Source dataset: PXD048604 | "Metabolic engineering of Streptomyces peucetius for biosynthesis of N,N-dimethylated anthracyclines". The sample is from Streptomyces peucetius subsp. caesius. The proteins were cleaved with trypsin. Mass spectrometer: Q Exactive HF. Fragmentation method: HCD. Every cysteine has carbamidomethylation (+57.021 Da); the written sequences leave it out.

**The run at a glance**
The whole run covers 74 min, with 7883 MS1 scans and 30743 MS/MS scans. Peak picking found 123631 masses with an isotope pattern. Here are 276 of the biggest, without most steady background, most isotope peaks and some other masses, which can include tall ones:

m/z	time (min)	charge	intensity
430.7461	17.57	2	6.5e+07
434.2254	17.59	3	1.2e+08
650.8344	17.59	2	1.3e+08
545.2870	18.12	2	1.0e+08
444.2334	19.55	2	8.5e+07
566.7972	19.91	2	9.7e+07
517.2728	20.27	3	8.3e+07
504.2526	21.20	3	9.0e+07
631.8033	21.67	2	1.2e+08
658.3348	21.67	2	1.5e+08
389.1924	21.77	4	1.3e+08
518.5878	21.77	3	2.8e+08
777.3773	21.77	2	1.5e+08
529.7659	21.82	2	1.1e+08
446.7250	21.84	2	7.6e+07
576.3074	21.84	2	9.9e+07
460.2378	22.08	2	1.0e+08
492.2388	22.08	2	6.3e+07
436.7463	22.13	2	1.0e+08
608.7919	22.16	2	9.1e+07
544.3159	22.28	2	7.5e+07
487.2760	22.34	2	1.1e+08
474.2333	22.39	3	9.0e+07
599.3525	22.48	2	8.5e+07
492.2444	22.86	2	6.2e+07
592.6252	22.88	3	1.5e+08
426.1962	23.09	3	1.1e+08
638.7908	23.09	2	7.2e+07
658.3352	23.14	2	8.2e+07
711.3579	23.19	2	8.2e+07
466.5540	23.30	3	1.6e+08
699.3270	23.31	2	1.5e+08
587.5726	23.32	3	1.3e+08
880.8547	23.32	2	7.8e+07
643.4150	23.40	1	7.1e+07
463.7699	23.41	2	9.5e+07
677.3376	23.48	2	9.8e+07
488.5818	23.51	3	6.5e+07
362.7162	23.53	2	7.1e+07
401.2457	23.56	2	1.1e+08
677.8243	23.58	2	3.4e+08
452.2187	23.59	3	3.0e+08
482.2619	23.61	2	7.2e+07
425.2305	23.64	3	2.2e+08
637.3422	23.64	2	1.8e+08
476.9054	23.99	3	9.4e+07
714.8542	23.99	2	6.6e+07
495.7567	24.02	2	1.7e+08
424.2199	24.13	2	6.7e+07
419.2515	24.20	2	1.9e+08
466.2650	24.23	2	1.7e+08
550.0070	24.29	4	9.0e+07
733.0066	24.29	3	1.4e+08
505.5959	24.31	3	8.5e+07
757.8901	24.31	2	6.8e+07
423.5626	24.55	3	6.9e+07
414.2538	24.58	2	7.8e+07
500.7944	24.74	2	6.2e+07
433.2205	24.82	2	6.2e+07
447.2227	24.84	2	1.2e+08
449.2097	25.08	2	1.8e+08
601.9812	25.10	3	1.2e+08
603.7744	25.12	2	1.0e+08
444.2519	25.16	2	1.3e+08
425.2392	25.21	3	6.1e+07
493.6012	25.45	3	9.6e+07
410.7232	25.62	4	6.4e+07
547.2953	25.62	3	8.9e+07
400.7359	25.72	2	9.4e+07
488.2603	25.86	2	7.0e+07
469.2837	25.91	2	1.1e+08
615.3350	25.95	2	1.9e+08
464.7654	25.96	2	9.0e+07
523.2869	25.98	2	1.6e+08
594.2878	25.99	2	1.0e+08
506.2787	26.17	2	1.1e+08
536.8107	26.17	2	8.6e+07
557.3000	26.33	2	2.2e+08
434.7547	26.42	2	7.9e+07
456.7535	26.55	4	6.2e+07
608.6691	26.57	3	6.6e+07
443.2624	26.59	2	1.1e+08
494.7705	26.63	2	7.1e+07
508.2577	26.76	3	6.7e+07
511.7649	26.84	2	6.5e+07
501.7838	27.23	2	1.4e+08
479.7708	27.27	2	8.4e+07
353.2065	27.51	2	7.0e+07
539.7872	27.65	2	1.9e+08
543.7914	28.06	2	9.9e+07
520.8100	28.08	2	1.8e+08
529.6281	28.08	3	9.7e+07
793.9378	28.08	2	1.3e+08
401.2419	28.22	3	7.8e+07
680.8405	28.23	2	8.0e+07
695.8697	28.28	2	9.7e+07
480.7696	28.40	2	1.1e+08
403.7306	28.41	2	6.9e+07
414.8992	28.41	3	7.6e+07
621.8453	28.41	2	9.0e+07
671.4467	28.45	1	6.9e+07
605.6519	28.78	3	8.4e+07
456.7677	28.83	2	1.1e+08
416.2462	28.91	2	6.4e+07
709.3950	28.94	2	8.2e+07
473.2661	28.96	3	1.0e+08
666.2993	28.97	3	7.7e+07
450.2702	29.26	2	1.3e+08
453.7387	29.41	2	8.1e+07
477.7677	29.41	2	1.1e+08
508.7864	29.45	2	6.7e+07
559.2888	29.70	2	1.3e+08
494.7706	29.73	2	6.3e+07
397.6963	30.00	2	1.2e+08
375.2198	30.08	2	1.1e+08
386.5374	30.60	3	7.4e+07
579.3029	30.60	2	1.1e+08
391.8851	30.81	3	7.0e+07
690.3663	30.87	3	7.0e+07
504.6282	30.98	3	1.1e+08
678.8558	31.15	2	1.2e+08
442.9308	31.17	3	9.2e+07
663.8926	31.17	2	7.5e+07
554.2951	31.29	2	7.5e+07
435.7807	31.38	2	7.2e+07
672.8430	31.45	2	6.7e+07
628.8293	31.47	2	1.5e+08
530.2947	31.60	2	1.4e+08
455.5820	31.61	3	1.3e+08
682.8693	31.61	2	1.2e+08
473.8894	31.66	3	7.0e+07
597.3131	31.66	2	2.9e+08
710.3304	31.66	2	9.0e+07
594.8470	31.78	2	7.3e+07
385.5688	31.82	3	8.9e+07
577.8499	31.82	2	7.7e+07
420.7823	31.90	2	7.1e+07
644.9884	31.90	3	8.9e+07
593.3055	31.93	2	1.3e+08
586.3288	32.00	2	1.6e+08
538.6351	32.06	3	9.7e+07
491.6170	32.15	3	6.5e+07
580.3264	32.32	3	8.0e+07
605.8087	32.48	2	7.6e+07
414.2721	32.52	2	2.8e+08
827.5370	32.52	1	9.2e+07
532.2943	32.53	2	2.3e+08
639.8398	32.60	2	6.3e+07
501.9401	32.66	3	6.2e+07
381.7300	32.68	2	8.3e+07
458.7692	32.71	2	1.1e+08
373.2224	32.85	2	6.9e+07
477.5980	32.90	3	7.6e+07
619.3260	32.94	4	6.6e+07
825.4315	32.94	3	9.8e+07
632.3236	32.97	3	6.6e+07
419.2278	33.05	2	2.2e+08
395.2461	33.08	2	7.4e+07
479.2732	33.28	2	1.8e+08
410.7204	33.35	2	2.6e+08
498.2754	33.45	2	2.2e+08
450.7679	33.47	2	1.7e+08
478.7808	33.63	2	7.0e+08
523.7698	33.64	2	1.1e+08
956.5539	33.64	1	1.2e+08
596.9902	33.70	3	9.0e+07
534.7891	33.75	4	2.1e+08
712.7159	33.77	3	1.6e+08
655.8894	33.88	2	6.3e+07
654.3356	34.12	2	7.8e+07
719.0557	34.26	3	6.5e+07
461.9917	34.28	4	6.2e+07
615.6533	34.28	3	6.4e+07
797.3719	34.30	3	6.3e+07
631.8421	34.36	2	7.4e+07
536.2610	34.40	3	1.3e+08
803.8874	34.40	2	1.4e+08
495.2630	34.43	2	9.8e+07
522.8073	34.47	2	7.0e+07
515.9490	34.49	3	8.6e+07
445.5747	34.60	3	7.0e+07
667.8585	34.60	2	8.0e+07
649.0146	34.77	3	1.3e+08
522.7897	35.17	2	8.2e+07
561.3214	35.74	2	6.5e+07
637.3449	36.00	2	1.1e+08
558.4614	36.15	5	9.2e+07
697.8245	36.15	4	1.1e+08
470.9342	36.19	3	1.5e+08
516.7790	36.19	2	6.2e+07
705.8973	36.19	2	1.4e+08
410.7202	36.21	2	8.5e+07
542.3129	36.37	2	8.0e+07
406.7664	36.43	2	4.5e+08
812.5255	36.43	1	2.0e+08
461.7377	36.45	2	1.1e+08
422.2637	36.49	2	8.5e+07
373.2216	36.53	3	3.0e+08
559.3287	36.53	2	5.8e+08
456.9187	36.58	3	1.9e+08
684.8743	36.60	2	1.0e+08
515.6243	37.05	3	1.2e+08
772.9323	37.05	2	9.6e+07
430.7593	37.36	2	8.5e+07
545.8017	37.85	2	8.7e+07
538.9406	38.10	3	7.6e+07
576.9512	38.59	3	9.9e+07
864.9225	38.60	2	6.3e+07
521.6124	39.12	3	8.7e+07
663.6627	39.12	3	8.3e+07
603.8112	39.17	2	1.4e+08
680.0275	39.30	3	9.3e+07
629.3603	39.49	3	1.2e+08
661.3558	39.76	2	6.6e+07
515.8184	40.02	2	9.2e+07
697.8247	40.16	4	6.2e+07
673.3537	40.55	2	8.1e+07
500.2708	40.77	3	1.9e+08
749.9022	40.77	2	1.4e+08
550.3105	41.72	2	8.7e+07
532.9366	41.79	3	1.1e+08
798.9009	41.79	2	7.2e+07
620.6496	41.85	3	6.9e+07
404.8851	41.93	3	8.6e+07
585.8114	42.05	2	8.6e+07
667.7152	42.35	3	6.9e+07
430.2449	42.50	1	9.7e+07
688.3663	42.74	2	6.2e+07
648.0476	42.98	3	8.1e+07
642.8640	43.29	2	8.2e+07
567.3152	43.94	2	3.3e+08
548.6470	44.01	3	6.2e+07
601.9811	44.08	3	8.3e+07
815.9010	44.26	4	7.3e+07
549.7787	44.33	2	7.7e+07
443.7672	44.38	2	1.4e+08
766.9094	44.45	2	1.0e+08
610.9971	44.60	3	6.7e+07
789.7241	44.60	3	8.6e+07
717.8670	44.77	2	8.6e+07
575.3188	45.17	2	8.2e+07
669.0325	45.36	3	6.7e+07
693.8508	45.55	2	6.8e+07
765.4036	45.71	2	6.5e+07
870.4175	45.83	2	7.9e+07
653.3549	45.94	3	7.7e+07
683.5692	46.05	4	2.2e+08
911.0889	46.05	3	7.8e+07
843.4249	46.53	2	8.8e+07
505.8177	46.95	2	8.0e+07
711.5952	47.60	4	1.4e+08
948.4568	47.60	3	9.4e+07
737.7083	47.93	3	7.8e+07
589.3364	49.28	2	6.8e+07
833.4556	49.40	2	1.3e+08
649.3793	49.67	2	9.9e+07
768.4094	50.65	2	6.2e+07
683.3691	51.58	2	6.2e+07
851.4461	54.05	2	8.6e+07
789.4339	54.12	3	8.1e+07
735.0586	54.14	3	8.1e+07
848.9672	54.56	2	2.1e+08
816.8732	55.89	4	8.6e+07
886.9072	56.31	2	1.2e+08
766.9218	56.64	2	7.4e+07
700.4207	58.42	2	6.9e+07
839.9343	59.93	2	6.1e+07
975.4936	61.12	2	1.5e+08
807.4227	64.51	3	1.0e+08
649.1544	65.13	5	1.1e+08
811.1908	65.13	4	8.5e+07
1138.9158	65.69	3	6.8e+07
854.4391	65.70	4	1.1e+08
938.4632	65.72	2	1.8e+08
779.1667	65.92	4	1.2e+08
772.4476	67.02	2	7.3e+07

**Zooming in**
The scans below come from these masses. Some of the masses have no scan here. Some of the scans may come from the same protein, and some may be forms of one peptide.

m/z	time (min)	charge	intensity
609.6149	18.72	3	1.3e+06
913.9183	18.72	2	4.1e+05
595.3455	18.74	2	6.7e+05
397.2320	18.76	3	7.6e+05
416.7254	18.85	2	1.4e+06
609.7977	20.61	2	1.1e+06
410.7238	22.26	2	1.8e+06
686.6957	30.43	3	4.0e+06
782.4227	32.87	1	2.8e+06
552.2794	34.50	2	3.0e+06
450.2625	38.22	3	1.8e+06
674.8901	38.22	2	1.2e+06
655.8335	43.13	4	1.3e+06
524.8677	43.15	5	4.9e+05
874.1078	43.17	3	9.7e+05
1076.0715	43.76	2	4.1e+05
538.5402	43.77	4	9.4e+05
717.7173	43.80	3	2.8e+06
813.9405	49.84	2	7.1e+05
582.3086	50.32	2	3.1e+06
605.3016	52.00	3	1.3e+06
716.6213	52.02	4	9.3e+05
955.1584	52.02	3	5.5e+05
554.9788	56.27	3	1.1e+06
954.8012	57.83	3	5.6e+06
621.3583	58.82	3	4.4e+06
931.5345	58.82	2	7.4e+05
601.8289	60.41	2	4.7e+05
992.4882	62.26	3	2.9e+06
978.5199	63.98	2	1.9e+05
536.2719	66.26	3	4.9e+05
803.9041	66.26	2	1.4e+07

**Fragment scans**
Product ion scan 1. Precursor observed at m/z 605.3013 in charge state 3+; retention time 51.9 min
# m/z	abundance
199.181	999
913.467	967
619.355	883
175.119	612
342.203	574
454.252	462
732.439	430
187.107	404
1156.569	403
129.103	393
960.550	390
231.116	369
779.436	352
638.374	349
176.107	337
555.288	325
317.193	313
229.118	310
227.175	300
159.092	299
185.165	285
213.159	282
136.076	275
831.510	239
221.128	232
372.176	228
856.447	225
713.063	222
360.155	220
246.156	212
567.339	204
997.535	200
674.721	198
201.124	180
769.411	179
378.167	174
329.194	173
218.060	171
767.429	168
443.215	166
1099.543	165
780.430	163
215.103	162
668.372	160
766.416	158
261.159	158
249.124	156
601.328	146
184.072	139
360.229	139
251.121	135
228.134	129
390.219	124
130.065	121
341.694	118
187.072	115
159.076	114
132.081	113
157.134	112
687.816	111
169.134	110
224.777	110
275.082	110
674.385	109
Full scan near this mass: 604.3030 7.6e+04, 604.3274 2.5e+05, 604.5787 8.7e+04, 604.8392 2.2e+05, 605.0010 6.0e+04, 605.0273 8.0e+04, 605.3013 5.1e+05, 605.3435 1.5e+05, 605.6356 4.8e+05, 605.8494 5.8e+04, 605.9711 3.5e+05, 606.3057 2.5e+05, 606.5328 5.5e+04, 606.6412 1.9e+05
Fragment matches: y1 at 175.12 | y2 at 246.16 | y3 at 317.19 | y4 at 454.25 | y5 at 567.34 | y6 at 638.37 | y7 at 769.41 | y8 at 856.45 | y9 at 913.47 | y10 at 1099.54 | y11 at 1156.57 | b2 at 227.18 | b3 at 342.20 | a2 at 199.18 | internal GCG at 275.08 | imm(W) at 159.09
Match: LLDVGCGWGSMAIHAAR (prob. 0.99)

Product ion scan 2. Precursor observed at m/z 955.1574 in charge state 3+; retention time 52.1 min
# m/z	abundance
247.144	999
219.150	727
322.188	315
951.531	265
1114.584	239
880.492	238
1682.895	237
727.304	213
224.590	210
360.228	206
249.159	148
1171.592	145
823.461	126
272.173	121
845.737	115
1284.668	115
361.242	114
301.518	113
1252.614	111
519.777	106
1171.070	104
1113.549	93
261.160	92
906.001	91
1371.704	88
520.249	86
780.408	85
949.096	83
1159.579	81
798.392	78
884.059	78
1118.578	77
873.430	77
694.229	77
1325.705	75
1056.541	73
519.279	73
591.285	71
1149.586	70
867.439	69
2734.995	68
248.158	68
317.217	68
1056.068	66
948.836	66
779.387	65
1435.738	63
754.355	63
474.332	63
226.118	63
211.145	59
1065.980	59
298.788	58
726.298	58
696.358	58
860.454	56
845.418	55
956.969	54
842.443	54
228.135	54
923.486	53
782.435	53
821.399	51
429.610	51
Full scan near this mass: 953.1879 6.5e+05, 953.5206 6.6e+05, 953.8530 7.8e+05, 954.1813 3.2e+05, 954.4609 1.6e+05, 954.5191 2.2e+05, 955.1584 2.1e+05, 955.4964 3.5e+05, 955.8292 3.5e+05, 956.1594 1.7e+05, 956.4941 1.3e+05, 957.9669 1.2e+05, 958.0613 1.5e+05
Fragment matches: y2 at 248.16 | y3 at 361.24 | y4 at 474.33 | y7 at 823.46 | y8 at 880.49 | y9 at 951.53 | y10 at 1114.58 | y13 at 1371.70 | y16 at 1682.90 | y17++ at 906.00 | y20++ at 1056.07 | y22++ at 1171.07 | y23++ at 1252.61 | b2 at 247.14 | b3 at 360.23 | b10++ at 591.29 | b12++ at 696.36 | b17++ at 956.97 | a2 at 219.15 | internal PL at 211.15 | internal AGP at 226.12 | internal FL at 261.16
Match: VFLYDDGQDKPLTSGLYAGPHDIITK (prob. 0.99)

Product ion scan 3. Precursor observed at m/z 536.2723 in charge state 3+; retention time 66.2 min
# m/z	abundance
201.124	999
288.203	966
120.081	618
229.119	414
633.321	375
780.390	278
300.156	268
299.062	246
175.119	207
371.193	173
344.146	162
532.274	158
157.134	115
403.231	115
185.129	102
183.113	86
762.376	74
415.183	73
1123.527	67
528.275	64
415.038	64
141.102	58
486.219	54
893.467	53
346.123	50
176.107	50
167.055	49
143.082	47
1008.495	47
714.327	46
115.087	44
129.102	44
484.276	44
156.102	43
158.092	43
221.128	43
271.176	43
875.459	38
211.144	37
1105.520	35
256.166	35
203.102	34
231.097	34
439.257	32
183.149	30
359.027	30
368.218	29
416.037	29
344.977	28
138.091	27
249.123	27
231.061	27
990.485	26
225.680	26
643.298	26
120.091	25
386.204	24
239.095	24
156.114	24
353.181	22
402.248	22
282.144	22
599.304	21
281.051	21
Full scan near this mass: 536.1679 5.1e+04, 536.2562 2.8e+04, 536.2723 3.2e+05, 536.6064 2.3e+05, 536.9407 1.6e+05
Fragment matches: y1 at 175.12 | y2 at 288.20 | y3 at 403.23 | y4 at 532.27 | y5 at 633.32 | y6 at 780.39 | y7 at 893.47 | y8 at 1008.50 | y9 at 1123.53 | b2 at 229.12 | b3 at 300.16 | b4 at 371.19 | b5 at 484.28 | b6 at 599.30 | b7 at 714.33 | y1-NH3 at 158.09 | y2-NH3 at 271.18 | y3-NH3 at 386.20 | y6-H2O at 762.38 | y7-H2O at 875.46 | y8-H2O at 990.49 | y9-H2O at 1105.52 | b3-H2O at 282.14 | b4-H2O at 353.18 | a2 at 201.12 | internal AA-CO at 115.09 | internal AA at 143.08 | internal LA-CO at 157.13 | internal LA at 185.13 | internal TE-CO at 203.10 | internal FT-CO at 221.13 | internal DD at 231.06 | internal TE at 231.10 | internal FT at 249.12 | internal LAA at 256.17 | internal LDD at 344.15 | internal TED at 346.12 | internal ALDD at 415.18 | imm(F) at 120.08
Match: DLAALDDLFTEDIR (prob. 0.99)

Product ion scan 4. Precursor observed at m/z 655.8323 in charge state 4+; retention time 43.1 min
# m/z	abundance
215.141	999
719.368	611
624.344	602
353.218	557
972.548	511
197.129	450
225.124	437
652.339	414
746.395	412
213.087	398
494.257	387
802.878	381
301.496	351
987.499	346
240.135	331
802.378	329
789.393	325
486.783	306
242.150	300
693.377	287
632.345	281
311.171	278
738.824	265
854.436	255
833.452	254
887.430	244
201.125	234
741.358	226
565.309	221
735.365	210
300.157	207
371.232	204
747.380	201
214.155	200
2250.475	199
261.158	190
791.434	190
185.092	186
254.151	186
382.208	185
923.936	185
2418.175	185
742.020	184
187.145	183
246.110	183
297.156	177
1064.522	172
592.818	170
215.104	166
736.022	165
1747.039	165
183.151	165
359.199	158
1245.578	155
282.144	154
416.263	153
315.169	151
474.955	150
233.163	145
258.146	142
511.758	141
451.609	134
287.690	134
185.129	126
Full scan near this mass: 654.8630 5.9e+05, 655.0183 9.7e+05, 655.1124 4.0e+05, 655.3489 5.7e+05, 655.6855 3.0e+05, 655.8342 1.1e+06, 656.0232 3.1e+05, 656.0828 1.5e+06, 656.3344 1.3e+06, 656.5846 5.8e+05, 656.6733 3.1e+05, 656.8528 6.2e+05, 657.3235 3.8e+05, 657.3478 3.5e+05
Fragment matches: y4 at 565.31 | y5 at 652.34 | y6 at 789.39 | y8 at 987.50 | y8++ at 494.26 | y11 at 1245.58 | y14++ at 802.38 | y20+++ at 741.36 | b3 at 300.16 | y16-NH3++ at 923.94 | b2-H2O at 225.12 | b3-H2O at 282.14 | a2 at 215.14 | internal GVT-H2O at 240.14 | internal TGS at 246.11 | internal GVT at 258.15 | y14++ M+1 at 802.88
Match: ELGVTGSLFIKDDSGNPTHSFKDR (prob. 0.90)

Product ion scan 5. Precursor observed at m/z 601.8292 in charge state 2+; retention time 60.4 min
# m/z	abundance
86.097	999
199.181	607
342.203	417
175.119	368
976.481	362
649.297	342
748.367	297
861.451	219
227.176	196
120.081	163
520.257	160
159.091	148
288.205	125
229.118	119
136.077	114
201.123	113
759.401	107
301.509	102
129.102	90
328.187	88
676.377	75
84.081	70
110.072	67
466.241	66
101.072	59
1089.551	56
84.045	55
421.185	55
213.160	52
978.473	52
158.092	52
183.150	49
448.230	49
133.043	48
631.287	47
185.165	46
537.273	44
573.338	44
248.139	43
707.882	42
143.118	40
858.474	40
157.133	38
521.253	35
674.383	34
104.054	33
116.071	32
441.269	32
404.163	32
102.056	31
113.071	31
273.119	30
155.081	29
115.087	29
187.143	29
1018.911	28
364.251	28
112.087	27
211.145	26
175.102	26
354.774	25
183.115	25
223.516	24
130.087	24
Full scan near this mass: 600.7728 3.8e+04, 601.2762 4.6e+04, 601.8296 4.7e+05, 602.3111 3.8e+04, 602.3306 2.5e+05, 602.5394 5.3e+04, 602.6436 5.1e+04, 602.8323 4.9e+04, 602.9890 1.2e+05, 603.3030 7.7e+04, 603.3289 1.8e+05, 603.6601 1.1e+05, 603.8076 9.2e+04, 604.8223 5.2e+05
Fragment matches: y1 at 175.12 | y3 at 421.19 | y4 at 520.26 | y5 at 649.30 | y6 at 748.37 | y7 at 861.45 | y8 at 976.48 | y9 at 1089.55 | b2 at 227.18 | b3 at 342.20 | y1-NH3 at 158.09 | y2-NH3 at 273.12 | y3-NH3 at 404.16 | y5-H2O at 631.29 | a2 at 199.18 | internal LV-CO at 185.17 | internal LD-CO at 201.12 | internal LV at 213.16 | internal LD at 229.12 | internal DLV at 328.19 | internal LDLV at 441.27 | imm(E-H2O) at 84.05 | imm(L/I) at 86.10 | imm(E) at 102.06 | imm(M) at 104.05 | imm(R-NH3) at 112.09
Match: LLDLVEVMDR (prob. 0.99)

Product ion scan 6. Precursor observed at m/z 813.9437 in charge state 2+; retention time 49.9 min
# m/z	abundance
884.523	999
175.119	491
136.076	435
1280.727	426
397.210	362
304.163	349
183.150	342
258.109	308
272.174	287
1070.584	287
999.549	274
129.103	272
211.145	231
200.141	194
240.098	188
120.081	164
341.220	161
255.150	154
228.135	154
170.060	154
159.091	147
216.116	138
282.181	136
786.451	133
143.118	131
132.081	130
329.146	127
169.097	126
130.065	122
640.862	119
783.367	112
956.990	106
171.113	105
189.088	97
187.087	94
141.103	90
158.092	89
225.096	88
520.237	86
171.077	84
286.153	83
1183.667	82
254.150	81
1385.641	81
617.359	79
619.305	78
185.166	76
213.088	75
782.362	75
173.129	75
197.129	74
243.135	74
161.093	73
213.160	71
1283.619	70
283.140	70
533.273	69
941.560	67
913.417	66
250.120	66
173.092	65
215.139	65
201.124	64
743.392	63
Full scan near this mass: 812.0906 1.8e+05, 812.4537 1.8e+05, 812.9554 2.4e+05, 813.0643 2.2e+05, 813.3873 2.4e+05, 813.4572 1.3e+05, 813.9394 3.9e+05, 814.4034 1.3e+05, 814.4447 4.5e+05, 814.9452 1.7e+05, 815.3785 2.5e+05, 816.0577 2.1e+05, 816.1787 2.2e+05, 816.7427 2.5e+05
Fragment matches: y1 at 175.12 | y5 at 617.36 | y8 at 884.52 | y9 at 999.55 | y10 at 1070.58 | y11 at 1183.67 | y12 at 1280.73 | y12++ at 640.86 | b2 at 189.09 | y1-NH3 at 158.09 | b2-H2O at 171.08 | b3-H2O at 258.11 | b4-H2O at 329.15 | a2 at 161.09 | internal APL at 282.18 | internal PLAD at 397.21
Match: TSSAPLADPAVTEVLR (prob. 0.99)

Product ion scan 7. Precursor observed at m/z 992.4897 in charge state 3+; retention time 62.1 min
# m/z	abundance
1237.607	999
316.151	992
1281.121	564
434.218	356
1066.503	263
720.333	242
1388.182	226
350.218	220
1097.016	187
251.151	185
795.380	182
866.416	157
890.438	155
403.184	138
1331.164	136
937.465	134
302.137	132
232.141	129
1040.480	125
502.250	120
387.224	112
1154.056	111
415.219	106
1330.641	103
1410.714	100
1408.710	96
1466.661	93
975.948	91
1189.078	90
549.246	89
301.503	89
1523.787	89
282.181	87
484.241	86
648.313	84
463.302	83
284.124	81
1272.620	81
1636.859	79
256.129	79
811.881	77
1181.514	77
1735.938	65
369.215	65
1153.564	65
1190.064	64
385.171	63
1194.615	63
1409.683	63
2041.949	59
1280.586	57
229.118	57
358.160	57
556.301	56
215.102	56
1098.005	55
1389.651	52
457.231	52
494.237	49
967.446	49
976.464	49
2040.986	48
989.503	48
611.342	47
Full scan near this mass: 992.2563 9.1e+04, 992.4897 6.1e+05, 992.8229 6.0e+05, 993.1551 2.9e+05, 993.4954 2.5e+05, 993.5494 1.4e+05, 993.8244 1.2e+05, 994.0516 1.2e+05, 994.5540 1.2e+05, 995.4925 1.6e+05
Fragment matches: y3 at 434.22 | y4 at 549.25 | y5 at 648.31 | y6 at 795.38 | y7 at 866.42 | y8 at 937.47 | y9 at 1066.50 | y10 at 1181.51 | y11 at 1280.59 | y13 at 1466.66 | y14++ at 811.88 | y17++ at 975.95 | y18++ at 1040.48 | y19++ at 1097.02 | y20++ at 1153.56 | y21++ at 1189.08 | y22++ at 1237.61 | y23++ at 1281.12 | y24++ at 1330.64 | y25++ at 1388.18 | b3 at 316.15 | b4 at 415.22 | b5 at 502.25 | y17-NH3++ at 967.45 | y23-NH3++ at 1272.62 | b5-H2O at 484.24 | a4 at 387.22 | internal DV at 215.10 | internal LD at 229.12 | internal SPA at 256.13 | internal PAL at 282.18 | internal DVS-H2O at 284.12 | internal DVS at 302.14 | internal SPAL at 369.22 | y20++ M+1 at 1154.06
Match: SLDVSPALLEQAERGEVDEAAFVDCVR (prob. 0.99)

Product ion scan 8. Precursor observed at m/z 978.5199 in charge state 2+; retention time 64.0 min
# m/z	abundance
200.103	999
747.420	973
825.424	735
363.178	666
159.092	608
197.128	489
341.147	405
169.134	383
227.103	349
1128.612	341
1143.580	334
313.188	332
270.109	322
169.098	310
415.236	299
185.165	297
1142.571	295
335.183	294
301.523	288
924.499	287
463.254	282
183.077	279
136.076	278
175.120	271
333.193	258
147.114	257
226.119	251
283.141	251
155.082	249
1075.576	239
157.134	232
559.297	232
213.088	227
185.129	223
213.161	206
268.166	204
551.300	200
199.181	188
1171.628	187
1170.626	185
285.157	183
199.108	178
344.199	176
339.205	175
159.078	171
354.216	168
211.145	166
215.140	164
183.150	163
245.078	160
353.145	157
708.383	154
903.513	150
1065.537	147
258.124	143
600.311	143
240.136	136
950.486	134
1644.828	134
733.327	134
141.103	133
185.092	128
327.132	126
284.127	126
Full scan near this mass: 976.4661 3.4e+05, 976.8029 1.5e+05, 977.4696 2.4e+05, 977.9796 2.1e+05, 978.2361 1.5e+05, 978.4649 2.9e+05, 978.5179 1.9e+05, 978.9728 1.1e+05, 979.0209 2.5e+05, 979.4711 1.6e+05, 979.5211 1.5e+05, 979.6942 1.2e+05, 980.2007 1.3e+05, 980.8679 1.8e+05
Fragment matches: no ion series assigned
Match: no reliable match

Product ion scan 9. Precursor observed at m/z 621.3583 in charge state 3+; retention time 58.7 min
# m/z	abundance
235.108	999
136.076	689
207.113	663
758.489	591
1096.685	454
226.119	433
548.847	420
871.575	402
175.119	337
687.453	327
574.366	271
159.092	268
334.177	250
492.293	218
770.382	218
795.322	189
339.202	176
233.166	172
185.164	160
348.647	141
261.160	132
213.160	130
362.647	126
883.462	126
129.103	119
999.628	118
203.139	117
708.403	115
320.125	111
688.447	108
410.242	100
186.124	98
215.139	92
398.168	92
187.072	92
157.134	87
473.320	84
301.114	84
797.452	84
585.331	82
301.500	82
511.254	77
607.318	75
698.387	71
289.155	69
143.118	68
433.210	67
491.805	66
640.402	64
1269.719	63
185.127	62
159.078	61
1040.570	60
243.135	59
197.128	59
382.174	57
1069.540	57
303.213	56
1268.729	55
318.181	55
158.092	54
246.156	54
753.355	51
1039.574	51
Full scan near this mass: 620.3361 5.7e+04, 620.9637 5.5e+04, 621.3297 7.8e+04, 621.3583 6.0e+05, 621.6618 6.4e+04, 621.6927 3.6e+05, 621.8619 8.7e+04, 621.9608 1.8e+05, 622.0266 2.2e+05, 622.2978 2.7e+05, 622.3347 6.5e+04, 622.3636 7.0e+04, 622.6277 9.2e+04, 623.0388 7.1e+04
Fragment matches: y1 at 175.12 | y2 at 303.21 | y4 at 473.32 | y5 at 574.37 | y6 at 687.45 | y7 at 758.49 | y8 at 871.58 | y9 at 999.63 | y10 at 1096.69 | y10++ at 548.85 | y12 at 1268.73 | y13++ at 708.40 | b2 at 235.11 | b3 at 334.18 | y1-NH3 at 158.09 | y9-NH3++ at 491.81 | a2 at 207.11 | internal LA-CO at 157.13 | internal LA at 185.13 | internal VL-CO at 185.16 | internal LT-H2O at 197.13 | internal VL at 213.16 | internal LT at 215.14 | internal PQ at 226.12 | internal LF-CO at 233.17 | internal LF at 261.16 | internal LFG at 318.18 | internal FGD at 320.13 | internal PQL at 339.20 | internal GDPQ at 398.17 | internal PQLA at 410.24 | internal LFGD at 433.21 | imm(Y) at 136.08
Match: YAVLFGDPQLALTAVKR (prob. 0.99)

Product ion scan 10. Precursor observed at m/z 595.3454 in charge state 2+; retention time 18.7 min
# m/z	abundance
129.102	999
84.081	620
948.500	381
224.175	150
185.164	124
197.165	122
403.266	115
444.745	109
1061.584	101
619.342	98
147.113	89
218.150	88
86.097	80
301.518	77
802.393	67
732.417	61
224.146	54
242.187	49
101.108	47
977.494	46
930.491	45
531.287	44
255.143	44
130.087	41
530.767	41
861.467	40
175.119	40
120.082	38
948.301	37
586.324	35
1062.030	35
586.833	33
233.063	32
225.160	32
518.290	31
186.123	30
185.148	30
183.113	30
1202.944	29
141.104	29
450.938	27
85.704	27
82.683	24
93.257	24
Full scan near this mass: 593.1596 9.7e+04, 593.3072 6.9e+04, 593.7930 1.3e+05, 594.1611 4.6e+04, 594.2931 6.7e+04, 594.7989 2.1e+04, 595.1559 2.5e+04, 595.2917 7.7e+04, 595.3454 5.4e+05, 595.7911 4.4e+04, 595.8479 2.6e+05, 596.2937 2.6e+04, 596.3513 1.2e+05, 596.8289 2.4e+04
Fragment matches: y1 at 147.11 | y2 at 218.15 | y4 at 403.27 | y5 at 518.29 | y6 at 619.34 | y7 at 732.42 | y8 at 861.47 | y9 at 948.50 | y10 at 1061.58 | b2 at 242.19 | y1-H2O at 129.10 | y1-NH3 at 130.09 | y9-H2O at 930.49 | b2-H2O at 224.18 | b2-NH3 at 225.16 | a1 at 101.11 | precursor-NH3++ at 586.83 | imm(K-NH3) at 84.08 | imm(L/I) at 86.10
Match: KISELTN[Deamidated]GKAK (prob. 0.99)

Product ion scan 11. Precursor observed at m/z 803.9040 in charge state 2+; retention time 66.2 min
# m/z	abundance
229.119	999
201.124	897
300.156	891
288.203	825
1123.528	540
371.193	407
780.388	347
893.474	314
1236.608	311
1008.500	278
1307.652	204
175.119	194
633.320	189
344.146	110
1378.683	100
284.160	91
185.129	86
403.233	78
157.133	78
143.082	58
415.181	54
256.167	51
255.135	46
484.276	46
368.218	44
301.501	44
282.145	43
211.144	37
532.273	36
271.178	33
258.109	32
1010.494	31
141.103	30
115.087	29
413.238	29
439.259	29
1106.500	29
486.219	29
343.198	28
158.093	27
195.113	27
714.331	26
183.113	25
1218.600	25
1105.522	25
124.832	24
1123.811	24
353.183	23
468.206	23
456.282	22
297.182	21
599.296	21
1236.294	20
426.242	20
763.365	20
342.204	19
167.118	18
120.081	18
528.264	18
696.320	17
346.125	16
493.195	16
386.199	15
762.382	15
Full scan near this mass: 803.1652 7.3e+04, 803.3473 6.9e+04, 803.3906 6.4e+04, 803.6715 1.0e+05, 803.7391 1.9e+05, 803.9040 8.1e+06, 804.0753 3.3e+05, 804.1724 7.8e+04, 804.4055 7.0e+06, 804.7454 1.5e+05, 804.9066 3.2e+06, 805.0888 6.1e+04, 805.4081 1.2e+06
Same neutral mass as scan 3, in a different charge state and at about the same time. Recurring here: scan 3's y2, y3, y4, y5, y6, y7, y8 and y9.
Fragment matches: y1 at 175.12 | y2 at 288.20 | y3 at 403.23 | y4 at 532.27 | y5 at 633.32 | y6 at 780.39 | y7 at 893.47 | y8 at 1008.50 | y9 at 1123.53 | y10 at 1236.61 | y11 at 1307.65 | y12 at 1378.68 | b2 at 229.12 | b3 at 300.16 | b4 at 371.19 | b5 at 484.28 | b7 at 714.33 | y1-NH3 at 158.09 | y2-NH3 at 271.18 | y6-H2O at 762.38 | y6-NH3 at 763.37 | y9-H2O at 1105.52 | y9-NH3 at 1106.50 | y10-H2O at 1218.60 | b3-H2O at 282.15 | b4-H2O at 353.18 | b7-H2O at 696.32 | a2 at 201.12 | a4 at 343.20 | a5 at 456.28 | internal AA-CO at 115.09 | internal AA at 143.08 | internal LA-CO at 157.13 | internal LA at 185.13 | internal LAA at 256.17 | internal LDD at 344.15 | internal TED at 346.13 | internal ALDD at 415.18 | internal FTED at 493.20 | imm(F) at 120.08
Match: DLAALDDLFTEDIR (prob. 0.99)

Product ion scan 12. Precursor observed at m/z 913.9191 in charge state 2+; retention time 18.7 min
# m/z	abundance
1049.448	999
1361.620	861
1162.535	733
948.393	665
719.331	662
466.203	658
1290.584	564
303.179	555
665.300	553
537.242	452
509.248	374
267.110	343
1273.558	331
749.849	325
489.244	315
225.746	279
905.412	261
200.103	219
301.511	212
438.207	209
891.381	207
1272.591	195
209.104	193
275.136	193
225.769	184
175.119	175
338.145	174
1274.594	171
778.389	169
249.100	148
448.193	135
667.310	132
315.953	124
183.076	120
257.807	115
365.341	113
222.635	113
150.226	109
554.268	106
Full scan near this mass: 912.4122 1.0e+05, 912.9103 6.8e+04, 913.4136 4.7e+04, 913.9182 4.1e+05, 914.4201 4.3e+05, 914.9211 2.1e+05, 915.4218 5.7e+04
Fragment matches: y1 at 175.12 | y2 at 303.18 | y4 at 489.24 | y6 at 719.33 | y8 at 891.38 | y9 at 948.39 | y10 at 1049.45 | y11 at 1162.54 | y12 at 1290.58 | y13 at 1361.62 | y14++ at 749.85 | b2 at 200.10 | b4 at 466.20 | b5 at 537.24 | b6 at 665.30 | b7 at 778.39 | y12-H2O at 1272.59 | y12-NH3 at 1273.56 | b2-NH3 at 183.08 | b4-H2O at 448.19 | a4 at 438.21 | a5 at 509.25 | precursor-NH3++ at 905.41 | internal HA at 209.10 | internal EH-H2O at 249.10 | internal EH at 267.11 | internal EHA at 338.15
Match: AQEHAQLTGGDTEGEQR (prob. 0.99)

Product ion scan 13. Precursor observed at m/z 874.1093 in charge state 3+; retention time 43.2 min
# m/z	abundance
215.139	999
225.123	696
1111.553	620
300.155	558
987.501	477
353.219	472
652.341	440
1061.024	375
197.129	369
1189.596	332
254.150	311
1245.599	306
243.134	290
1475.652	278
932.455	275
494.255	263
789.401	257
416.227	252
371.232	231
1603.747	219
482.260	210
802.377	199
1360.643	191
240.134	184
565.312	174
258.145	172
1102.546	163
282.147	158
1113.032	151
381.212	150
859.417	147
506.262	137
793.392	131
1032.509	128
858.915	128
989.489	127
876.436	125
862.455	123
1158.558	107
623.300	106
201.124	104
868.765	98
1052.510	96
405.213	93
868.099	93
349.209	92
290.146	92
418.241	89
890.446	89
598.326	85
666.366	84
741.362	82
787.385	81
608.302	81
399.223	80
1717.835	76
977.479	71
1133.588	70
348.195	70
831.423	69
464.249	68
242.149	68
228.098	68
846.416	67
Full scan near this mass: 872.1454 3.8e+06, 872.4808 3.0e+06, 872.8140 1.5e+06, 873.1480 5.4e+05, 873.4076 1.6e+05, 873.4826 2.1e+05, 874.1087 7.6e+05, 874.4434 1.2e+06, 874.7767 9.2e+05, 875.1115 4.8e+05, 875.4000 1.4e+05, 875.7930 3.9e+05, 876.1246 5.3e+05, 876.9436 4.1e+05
Same neutral mass as scan 4, at another charge and at about the same time. Recurring here: scan 4's b3, y4, y5, y6, y8, y8++, y11 and y14++.
Fragment matches: y2 at 290.15 | y3 at 418.24 | y4 at 565.31 | y5 at 652.34 | y6 at 789.40 | y7 at 890.45 | y8 at 987.50 | y8++ at 494.26 | y10 at 1158.56 | y11 at 1245.60 | y11++ at 623.30 | y13 at 1475.65 | y14 at 1603.75 | y14++ at 802.38 | y15++ at 858.92 | y16++ at 932.46 | y18++ at 1032.51 | y19++ at 1061.02 | y20++ at 1111.55 | y22++ at 1189.60 | y22+++ at 793.39 | b2 at 243.13 | b3 at 300.16 | b4 at 399.22 | y19-NH3++ at 1052.51 | y20-H2O++ at 1102.55 | b2-H2O at 225.12 | b3-H2O at 282.15 | b4-H2O at 381.21 | b5-H2O at 482.26 | a2 at 215.14 | a4 at 371.23 | precursor-H2O+++ at 868.10 | internal VT at 201.12 | internal GVT-H2O at 240.13 | internal GVT at 258.15 | internal SLF at 348.20 | internal GSLF at 405.21 | y15++ M+1 at 859.42
Match: ELGVTGSLFIKDDSGNPTHSFKDR (prob. 0.99)

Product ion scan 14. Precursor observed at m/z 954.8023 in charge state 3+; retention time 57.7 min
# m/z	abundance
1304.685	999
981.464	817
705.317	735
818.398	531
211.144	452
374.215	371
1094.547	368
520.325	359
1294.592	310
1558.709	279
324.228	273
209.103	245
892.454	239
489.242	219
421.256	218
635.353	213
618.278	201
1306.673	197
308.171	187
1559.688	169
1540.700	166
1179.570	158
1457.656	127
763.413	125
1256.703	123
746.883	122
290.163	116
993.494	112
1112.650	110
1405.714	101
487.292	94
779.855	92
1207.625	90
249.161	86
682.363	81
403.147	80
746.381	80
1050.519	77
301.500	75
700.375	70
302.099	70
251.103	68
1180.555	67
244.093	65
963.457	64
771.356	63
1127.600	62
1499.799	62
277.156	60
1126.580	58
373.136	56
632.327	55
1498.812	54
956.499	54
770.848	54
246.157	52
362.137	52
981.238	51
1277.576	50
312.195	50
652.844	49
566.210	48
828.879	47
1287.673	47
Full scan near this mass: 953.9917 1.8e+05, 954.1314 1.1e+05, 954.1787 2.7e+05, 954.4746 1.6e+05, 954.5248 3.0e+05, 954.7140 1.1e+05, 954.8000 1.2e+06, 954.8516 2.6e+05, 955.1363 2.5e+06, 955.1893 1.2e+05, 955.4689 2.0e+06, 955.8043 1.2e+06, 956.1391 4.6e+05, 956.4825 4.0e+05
Fragment matches: y2 at 246.16 | y3 at 374.22 | y4 at 489.24 | y5 at 618.28 | y6 at 705.32 | y7 at 818.40 | y8 at 981.46 | y9 at 1094.55 | y10 at 1207.63 | y11 at 1304.69 | y11++ at 652.84 | b2 at 209.10 | b3 at 308.17 | b4 at 421.26 | b5 at 520.33 | b6 at 635.35 | b7 at 763.41 | b8 at 892.45 | b9 at 993.49 | b10 at 1050.52 | b11 at 1179.57 | b12 at 1294.59 | b13 at 1457.66 | b14 at 1558.71 | b14++ at 779.86 | y8-H2O at 963.46 | b3-H2O at 290.16 | b7-NH3 at 746.38 | b12-NH3 at 1277.58 | b14-H2O at 1540.70 | b14-H2O++ at 770.85 | internal PL at 211.14 | internal DQ at 244.09 | internal LY-CO at 249.16 | internal LY at 277.16 | internal GED at 302.10 | internal PLL at 324.23 | internal DQE at 373.14 | internal TGED at 403.15 | internal PLLY at 487.29 | b14-H2O++ M+1 at 771.36
Match: HAVLVDQETGEDYTPLLYLSEDQAR (prob. 0.99)

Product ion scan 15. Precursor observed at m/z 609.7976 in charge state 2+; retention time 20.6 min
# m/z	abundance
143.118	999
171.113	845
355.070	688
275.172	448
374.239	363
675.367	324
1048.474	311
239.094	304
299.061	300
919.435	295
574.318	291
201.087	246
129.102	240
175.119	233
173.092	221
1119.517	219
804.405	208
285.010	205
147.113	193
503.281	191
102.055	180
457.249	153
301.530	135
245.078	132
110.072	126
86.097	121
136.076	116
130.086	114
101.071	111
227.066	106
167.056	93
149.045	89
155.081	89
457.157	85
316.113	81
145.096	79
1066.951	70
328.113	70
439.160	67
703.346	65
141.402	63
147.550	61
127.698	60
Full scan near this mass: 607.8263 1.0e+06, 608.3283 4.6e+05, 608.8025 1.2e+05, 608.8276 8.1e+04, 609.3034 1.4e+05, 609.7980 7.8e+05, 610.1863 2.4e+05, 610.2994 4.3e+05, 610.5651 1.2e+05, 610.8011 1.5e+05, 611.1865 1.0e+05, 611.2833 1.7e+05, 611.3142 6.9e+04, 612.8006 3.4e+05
Fragment matches: y1 at 147.11 | y3 at 275.17 | y4 at 374.24 | y5 at 503.28 | y6 at 574.32 | y7 at 675.37 | y8 at 804.41 | y9 at 919.44 | y10 at 1048.47 | y11 at 1119.52 | b2 at 171.11 | y1-H2O at 129.10 | y1-NH3 at 130.09 | a2 at 143.12 | internal TA-CO at 145.10 | internal TA-H2O at 155.08 | internal TA at 173.09 | internal AE at 201.09 | internal ED-H2O at 227.07 | internal ED at 245.08 | internal AED at 316.11 | imm(E) at 102.06
Match: VAEDETAEVGAK (prob. 0.99)

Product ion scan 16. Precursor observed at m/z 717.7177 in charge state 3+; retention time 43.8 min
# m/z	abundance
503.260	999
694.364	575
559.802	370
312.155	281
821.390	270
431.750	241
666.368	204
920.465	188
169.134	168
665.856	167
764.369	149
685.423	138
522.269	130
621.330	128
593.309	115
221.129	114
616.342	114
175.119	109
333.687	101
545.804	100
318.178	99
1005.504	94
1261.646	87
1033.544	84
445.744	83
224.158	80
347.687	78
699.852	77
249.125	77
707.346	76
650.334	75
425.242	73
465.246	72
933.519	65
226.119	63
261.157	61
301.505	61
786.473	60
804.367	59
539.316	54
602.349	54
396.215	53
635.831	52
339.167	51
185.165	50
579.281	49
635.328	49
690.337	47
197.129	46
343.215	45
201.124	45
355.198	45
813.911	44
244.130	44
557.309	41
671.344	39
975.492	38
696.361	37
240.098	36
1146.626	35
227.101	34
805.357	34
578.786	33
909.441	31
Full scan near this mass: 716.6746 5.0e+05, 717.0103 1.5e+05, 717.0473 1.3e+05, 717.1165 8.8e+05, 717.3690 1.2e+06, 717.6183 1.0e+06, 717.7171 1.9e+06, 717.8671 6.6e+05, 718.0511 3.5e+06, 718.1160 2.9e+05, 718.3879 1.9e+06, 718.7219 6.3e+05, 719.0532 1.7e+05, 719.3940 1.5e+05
Fragment matches: y2 at 261.16 | y3 at 318.18 | y4 at 465.25 | y5 at 522.27 | y6 at 593.31 | y7 at 707.35 | y8 at 821.39 | y9 at 920.47 | y10 at 1033.54 | y11 at 1146.63 | y12 at 1261.65 | b5 at 557.31 | b6 at 694.36 | b6++ at 347.69 | b7++ at 396.22 | b8++ at 445.74 | b9 at 1005.50 | b9++ at 503.26 | b10++ at 559.80 | b11++ at 616.34 | y2-NH3 at 244.13 | y8-NH3 at 804.37 | y18-NH3++ at 975.49 | b6-NH3++ at 339.17 | a6 at 666.37 | internal PV-CO at 169.13 | internal PV at 197.13 | internal PVD at 312.16 | internal PVDL at 425.24
Match: LADRTHPVDLLVNNAGFGNK (prob. 0.99)

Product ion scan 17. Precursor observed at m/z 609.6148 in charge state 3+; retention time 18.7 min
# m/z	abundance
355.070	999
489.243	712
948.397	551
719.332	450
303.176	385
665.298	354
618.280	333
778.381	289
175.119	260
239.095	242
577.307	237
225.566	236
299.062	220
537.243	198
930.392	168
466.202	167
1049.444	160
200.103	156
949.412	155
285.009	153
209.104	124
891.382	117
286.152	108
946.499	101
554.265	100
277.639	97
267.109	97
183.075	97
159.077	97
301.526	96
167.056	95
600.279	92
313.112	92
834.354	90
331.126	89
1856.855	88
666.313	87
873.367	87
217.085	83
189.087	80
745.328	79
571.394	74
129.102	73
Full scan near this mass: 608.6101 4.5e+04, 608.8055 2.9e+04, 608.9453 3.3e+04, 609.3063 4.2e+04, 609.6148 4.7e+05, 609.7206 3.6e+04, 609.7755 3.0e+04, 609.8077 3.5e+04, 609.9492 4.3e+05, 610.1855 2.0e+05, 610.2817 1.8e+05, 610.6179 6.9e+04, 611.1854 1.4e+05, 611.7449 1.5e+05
The same neutral mass as scan 12, at another charge and at about the same time. The peaks in common include scan 12's b7, y1, y2, y4, y6, y8, y9 and y10.
Fragment matches: y1 at 175.12 | y2 at 303.18 | y4 at 489.24 | y5 at 618.28 | y6 at 719.33 | y7 at 834.35 | y8 at 891.38 | y9 at 948.40 | y10 at 1049.44 | b2 at 200.10 | b4 at 466.20 | b5 at 537.24 | b6 at 665.30 | b7 at 778.38 | y2-NH3 at 286.15 | y5-H2O at 600.28 | y8-H2O at 873.37 | y9-H2O at 930.39 | b2-NH3 at 183.08 | internal TG at 159.08 | internal HA at 209.10 | internal EH at 267.11 | internal TGGD at 331.13
Match: AQEHAQLTGGDTEGEQR (prob. 0.99)

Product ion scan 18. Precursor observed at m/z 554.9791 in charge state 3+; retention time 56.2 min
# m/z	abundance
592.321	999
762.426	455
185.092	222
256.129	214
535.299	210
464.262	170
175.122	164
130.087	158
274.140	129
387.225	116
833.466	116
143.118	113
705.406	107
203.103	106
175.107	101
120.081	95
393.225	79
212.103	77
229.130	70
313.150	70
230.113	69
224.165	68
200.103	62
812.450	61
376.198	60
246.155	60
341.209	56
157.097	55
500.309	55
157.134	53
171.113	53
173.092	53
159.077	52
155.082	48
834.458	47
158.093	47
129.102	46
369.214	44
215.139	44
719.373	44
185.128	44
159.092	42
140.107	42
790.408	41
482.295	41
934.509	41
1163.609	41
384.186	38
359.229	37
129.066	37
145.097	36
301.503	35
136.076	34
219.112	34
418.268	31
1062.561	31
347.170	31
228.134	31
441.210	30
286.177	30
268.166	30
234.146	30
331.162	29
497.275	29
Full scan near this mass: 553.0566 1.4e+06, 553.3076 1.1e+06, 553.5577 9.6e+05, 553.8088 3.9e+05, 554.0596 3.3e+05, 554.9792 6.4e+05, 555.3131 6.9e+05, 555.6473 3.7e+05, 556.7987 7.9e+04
Fragment matches: y1 at 175.12 | y2 at 246.16 | y3 at 393.23 | y4 at 464.26 | y5 at 535.30 | y6 at 592.32 | y7 at 705.41 | y8 at 762.43 | y9 at 833.47 | y10 at 934.51 | y12 at 1062.56 | y13 at 1163.61 | b2 at 203.10 | b3 at 274.14 | b4 at 387.23 | b5 at 500.31 | y1-NH3 at 158.09 | y2-NH3 at 229.13 | y3-NH3 at 376.20 | b2-H2O at 185.09 | b3-H2O at 256.13 | b4-H2O at 369.21 | b5-H2O at 482.30 | b9-H2O at 812.45 | a2 at 175.11 | a4 at 359.23 | internal GA at 129.07 | internal GI-CO at 143.12 | internal TA-CO at 145.10 | internal TA-H2O at 155.08 | internal AL-CO at 157.13 | internal TG at 159.08 | internal GI at 171.11 | internal TA at 173.09 | internal AL at 185.13 | internal GAA at 200.10 | internal TGA-H2O at 212.10 | internal IT at 215.14 | internal AF at 219.11 | internal GIG at 228.13 | internal TGA at 230.11 | internal TAL-H2O at 268.17 | internal TAL at 286.18 | internal TGAT at 331.16 | internal GAAF at 347.17 | imm(F) at 120.08
Match: TTALITGATAGIGAAFAR (prob. 0.99)

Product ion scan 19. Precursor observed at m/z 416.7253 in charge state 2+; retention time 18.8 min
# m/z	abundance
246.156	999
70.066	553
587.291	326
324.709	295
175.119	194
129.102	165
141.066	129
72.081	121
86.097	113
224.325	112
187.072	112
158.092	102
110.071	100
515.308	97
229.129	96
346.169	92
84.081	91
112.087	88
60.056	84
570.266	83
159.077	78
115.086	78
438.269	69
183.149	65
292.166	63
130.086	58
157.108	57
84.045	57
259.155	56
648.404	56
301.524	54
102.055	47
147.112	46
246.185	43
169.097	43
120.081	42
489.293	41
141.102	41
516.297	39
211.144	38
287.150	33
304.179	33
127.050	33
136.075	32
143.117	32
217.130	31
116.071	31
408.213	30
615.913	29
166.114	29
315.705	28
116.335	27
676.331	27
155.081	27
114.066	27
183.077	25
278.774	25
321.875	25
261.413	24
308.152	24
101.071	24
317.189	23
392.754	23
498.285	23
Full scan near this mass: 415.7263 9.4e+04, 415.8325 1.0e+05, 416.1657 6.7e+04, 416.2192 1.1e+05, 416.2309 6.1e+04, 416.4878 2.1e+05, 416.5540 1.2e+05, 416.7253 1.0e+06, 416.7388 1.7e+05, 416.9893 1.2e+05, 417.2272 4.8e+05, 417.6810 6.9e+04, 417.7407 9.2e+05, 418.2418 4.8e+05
Fragment matches: y1 at 175.12 | y2 at 246.16 | y6 at 676.33 | b2 at 304.18 | b5 at 587.29 | y1-H2O at 157.11 | y1-NH3 at 158.09 | y2-NH3 at 229.13 | b2-NH3 at 287.15 | b5-NH3 at 570.27 | precursor-NH3++ at 408.21 | internal AP-CO at 141.10 | internal DA-CO at 159.08 | internal AP at 169.10 | internal DA at 187.07 | imm(P) at 70.07 | imm(R-NH3) at 112.09 | imm(F) at 120.08
Match: RFAPDAR (prob. 0.60)

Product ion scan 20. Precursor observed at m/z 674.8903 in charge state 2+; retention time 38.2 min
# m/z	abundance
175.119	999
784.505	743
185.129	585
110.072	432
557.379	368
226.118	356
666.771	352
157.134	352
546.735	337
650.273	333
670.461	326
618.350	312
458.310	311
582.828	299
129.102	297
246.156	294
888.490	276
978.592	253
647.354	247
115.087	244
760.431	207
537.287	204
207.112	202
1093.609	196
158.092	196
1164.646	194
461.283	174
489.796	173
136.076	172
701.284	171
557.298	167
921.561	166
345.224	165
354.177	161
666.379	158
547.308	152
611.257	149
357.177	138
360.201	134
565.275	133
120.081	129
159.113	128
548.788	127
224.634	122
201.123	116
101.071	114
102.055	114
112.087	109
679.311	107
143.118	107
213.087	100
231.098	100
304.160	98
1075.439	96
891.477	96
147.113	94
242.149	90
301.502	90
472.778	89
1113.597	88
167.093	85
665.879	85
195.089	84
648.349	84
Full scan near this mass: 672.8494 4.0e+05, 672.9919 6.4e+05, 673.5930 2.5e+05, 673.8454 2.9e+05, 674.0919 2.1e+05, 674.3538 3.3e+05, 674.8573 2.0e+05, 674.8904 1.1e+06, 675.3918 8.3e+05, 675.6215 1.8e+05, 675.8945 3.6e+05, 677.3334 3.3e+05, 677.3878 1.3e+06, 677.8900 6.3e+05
Fragment matches: y1 at 175.12 | y2 at 246.16 | y3 at 345.22 | y4 at 458.31 | y5 at 557.38 | y6 at 670.46 | y7 at 784.51 | y8 at 921.56 | y8++ at 461.28 | y9 at 978.59 | y9++ at 489.80 | y10 at 1093.61 | y10++ at 547.31 | y11 at 1164.65 | y11++ at 582.83 | y12++ at 618.35 | b2 at 185.13 | b6 at 565.28 | b7 at 679.31 | b9 at 891.48 | y1-NH3 at 158.09 | a2 at 157.13 | precursor-H2O++ at 665.88 | precursor-NH3++ at 666.38 | internal GH-CO at 167.09 | internal GH at 195.09 | imm(H) at 110.07 | imm(R-NH3) at 112.09
Match: LAADGHNLVLVAR (prob. 0.99)

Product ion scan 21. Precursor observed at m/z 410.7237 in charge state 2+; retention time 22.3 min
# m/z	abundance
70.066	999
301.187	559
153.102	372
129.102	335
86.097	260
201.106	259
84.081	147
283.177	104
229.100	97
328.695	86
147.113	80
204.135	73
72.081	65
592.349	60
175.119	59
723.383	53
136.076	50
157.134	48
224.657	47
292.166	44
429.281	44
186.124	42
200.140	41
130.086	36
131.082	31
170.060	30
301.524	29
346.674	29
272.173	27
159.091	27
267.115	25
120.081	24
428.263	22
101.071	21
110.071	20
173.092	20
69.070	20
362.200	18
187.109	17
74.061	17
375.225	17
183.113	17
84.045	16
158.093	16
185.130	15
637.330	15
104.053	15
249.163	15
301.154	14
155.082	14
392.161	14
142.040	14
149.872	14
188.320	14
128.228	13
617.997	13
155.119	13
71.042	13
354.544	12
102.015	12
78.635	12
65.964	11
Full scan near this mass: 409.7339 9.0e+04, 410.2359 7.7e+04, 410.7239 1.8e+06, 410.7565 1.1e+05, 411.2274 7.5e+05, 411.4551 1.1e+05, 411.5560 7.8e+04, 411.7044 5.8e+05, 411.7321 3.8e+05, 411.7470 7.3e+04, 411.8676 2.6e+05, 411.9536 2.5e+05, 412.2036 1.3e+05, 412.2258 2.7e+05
Fragment matches: no ion series assigned
Match: no reliable match

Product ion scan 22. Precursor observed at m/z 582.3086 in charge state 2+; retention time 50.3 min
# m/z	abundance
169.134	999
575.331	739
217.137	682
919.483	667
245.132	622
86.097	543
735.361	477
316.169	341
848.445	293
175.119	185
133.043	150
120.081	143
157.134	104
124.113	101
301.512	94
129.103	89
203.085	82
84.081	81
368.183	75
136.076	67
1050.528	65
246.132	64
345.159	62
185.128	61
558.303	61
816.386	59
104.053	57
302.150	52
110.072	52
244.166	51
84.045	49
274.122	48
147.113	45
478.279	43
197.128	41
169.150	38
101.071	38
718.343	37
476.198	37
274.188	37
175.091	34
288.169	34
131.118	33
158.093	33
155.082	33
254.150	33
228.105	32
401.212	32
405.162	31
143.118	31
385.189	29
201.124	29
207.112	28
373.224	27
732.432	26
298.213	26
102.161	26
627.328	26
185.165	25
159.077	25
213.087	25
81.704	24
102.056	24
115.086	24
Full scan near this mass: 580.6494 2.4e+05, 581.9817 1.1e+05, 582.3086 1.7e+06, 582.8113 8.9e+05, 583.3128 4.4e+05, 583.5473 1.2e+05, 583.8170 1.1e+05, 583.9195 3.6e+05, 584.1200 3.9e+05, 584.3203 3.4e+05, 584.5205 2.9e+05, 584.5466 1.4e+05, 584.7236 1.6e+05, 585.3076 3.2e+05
Fragment matches: y1 at 175.12 | y2 at 274.19 | y4 at 478.28 | y5 at 575.33 | y5++ at 288.17 | y6 at 735.36 | y6++ at 368.18 | y7 at 848.45 | y8 at 919.48 | y9 at 1050.53 | b2 at 245.13 | b3 at 316.17 | y1-NH3 at 158.09 | y5-NH3 at 558.30 | a2 at 217.14 | internal PG at 155.08 | internal AL-CO at 157.13 | internal MA-CO at 175.09 | internal AL at 185.13 | internal MA at 203.09 | internal LC at 274.12 | internal PGF at 302.15 | internal ALC at 345.16 | internal MALC at 476.20 | imm(L/I) at 86.10 | imm(M) at 104.05 | imm(F) at 120.08 | imm(C(cam)) at 133.04
Match: LMALCPGFVR (prob. 0.99)

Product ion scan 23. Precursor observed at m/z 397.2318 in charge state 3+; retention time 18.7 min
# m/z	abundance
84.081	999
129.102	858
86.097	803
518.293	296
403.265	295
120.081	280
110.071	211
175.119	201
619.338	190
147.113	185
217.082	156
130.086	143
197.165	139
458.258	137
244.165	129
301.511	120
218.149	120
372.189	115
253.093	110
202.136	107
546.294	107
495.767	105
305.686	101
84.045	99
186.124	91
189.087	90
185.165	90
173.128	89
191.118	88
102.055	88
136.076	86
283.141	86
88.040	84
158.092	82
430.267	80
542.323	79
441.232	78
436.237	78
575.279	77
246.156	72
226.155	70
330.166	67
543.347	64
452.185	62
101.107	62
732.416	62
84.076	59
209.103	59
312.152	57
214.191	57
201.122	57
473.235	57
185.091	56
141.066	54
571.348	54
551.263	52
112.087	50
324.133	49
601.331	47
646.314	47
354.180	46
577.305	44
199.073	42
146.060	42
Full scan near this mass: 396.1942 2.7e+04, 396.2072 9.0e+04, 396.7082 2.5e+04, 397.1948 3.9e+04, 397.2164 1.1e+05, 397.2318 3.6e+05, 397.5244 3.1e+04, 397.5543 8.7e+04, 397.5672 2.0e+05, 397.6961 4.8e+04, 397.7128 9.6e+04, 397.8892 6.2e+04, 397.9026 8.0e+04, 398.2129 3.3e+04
The same neutral mass as scan 10, in a different charge state and at about the same time. Recurring here: that scan's y1, y2, y4, y5, y6 and y7.
Fragment matches: y1 at 147.11 | y2 at 218.15 | y4 at 403.27 | y4++ at 202.14 | y5 at 518.29 | y6 at 619.34 | y7 at 732.42 | b4 at 458.26 | b5 at 571.35 | y1-H2O at 129.10 | y1-NH3 at 130.09 | y2-NH3 at 201.12 | y6-H2O at 601.33 | b4-NH3 at 441.23 | a1 at 101.11 | a2 at 214.19 | a4 at 430.27 | a5 at 543.35 | internal ISE-H2O at 312.15 | internal ISE at 330.17 | internal N[Deamidated]GKA at 372.19 | imm(E-H2O) at 84.05 | imm(K-NH3) at 84.08 | imm(L/I) at 86.10 | imm(E) at 102.06
Match: KISELTN[Deamidated]GKAK (prob. 0.99)

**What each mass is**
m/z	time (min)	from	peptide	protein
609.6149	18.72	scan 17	AQEHAQLTGGDTEGEQR	-
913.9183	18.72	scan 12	AQEHAQLTGGDTEGEQR	-
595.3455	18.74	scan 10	KISELTN[Deamidated]GKAK	-
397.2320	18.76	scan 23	KISELTN[Deamidated]GKAK	-
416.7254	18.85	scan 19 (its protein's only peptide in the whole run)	RFAPDAR (uncertain)	SAM-dependent methyltransferase (A0ABY6IBZ1), if the peptide is right (rests on one peptide)
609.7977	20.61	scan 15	VAEDETAEVGAK	-
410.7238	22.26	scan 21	unlabelled	-
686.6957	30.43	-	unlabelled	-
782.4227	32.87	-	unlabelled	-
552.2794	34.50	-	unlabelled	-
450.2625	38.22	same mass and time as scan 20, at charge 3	LAADGHNLVLVAR	SDR family oxidoreductase (A0ABY6ICB5)
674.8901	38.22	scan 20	LAADGHNLVLVAR	SDR family oxidoreductase (A0ABY6ICB5)
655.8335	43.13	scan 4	ELGVTGSLFIKDDSGNPTHSFKDR	-
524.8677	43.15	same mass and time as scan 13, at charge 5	ELGVTGSLFIKDDSGNPTHSFKDR	-
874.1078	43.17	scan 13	ELGVTGSLFIKDDSGNPTHSFKDR	-
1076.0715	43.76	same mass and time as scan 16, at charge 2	LADRTHPVDLLVNNAGFGNK	SDR family oxidoreductase (A0ABY6ICB5)
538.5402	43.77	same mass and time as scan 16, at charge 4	LADRTHPVDLLVNNAGFGNK	SDR family oxidoreductase (A0ABY6ICB5)
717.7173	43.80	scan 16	LADRTHPVDLLVNNAGFGNK	SDR family oxidoreductase (A0ABY6ICB5)
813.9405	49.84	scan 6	TSSAPLADPAVTEVLR	-
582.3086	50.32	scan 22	LMALCPGFVR	SDR family oxidoreductase (A0ABY6ICB5)
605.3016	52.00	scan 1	LLDVGCGWGSMAIHAAR	-
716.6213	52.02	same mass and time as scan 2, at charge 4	VFLYDDGQDKPLTSGLYAGPHDIITK	-
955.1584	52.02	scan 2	VFLYDDGQDKPLTSGLYAGPHDIITK	-
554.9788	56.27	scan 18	TTALITGATAGIGAAFAR	SDR family oxidoreductase (A0ABY6ICB5)
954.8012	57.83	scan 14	HAVLVDQETGEDYTPLLYLSEDQAR	-
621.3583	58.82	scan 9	YAVLFGDPQLALTAVKR	-
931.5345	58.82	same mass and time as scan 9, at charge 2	YAVLFGDPQLALTAVKR	-
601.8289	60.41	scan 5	LLDLVEVMDR	-
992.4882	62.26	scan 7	SLDVSPALLEQAERGEVDEAAFVDCVR	SCO5389 family protein (A0ABY6IER8)
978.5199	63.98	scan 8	unlabelled	-
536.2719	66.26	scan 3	DLAALDDLFTEDIR	-
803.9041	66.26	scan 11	DLAALDDLFTEDIR	-

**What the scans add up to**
- Scans 16, 18, 20 and 22: 4 peptides of SDR family oxidoreductase (OGH68_21850, A0ABY6ICB5). These scans cover residues 2-19, 21-33, 73-92 and 173-182 of its 257 residues.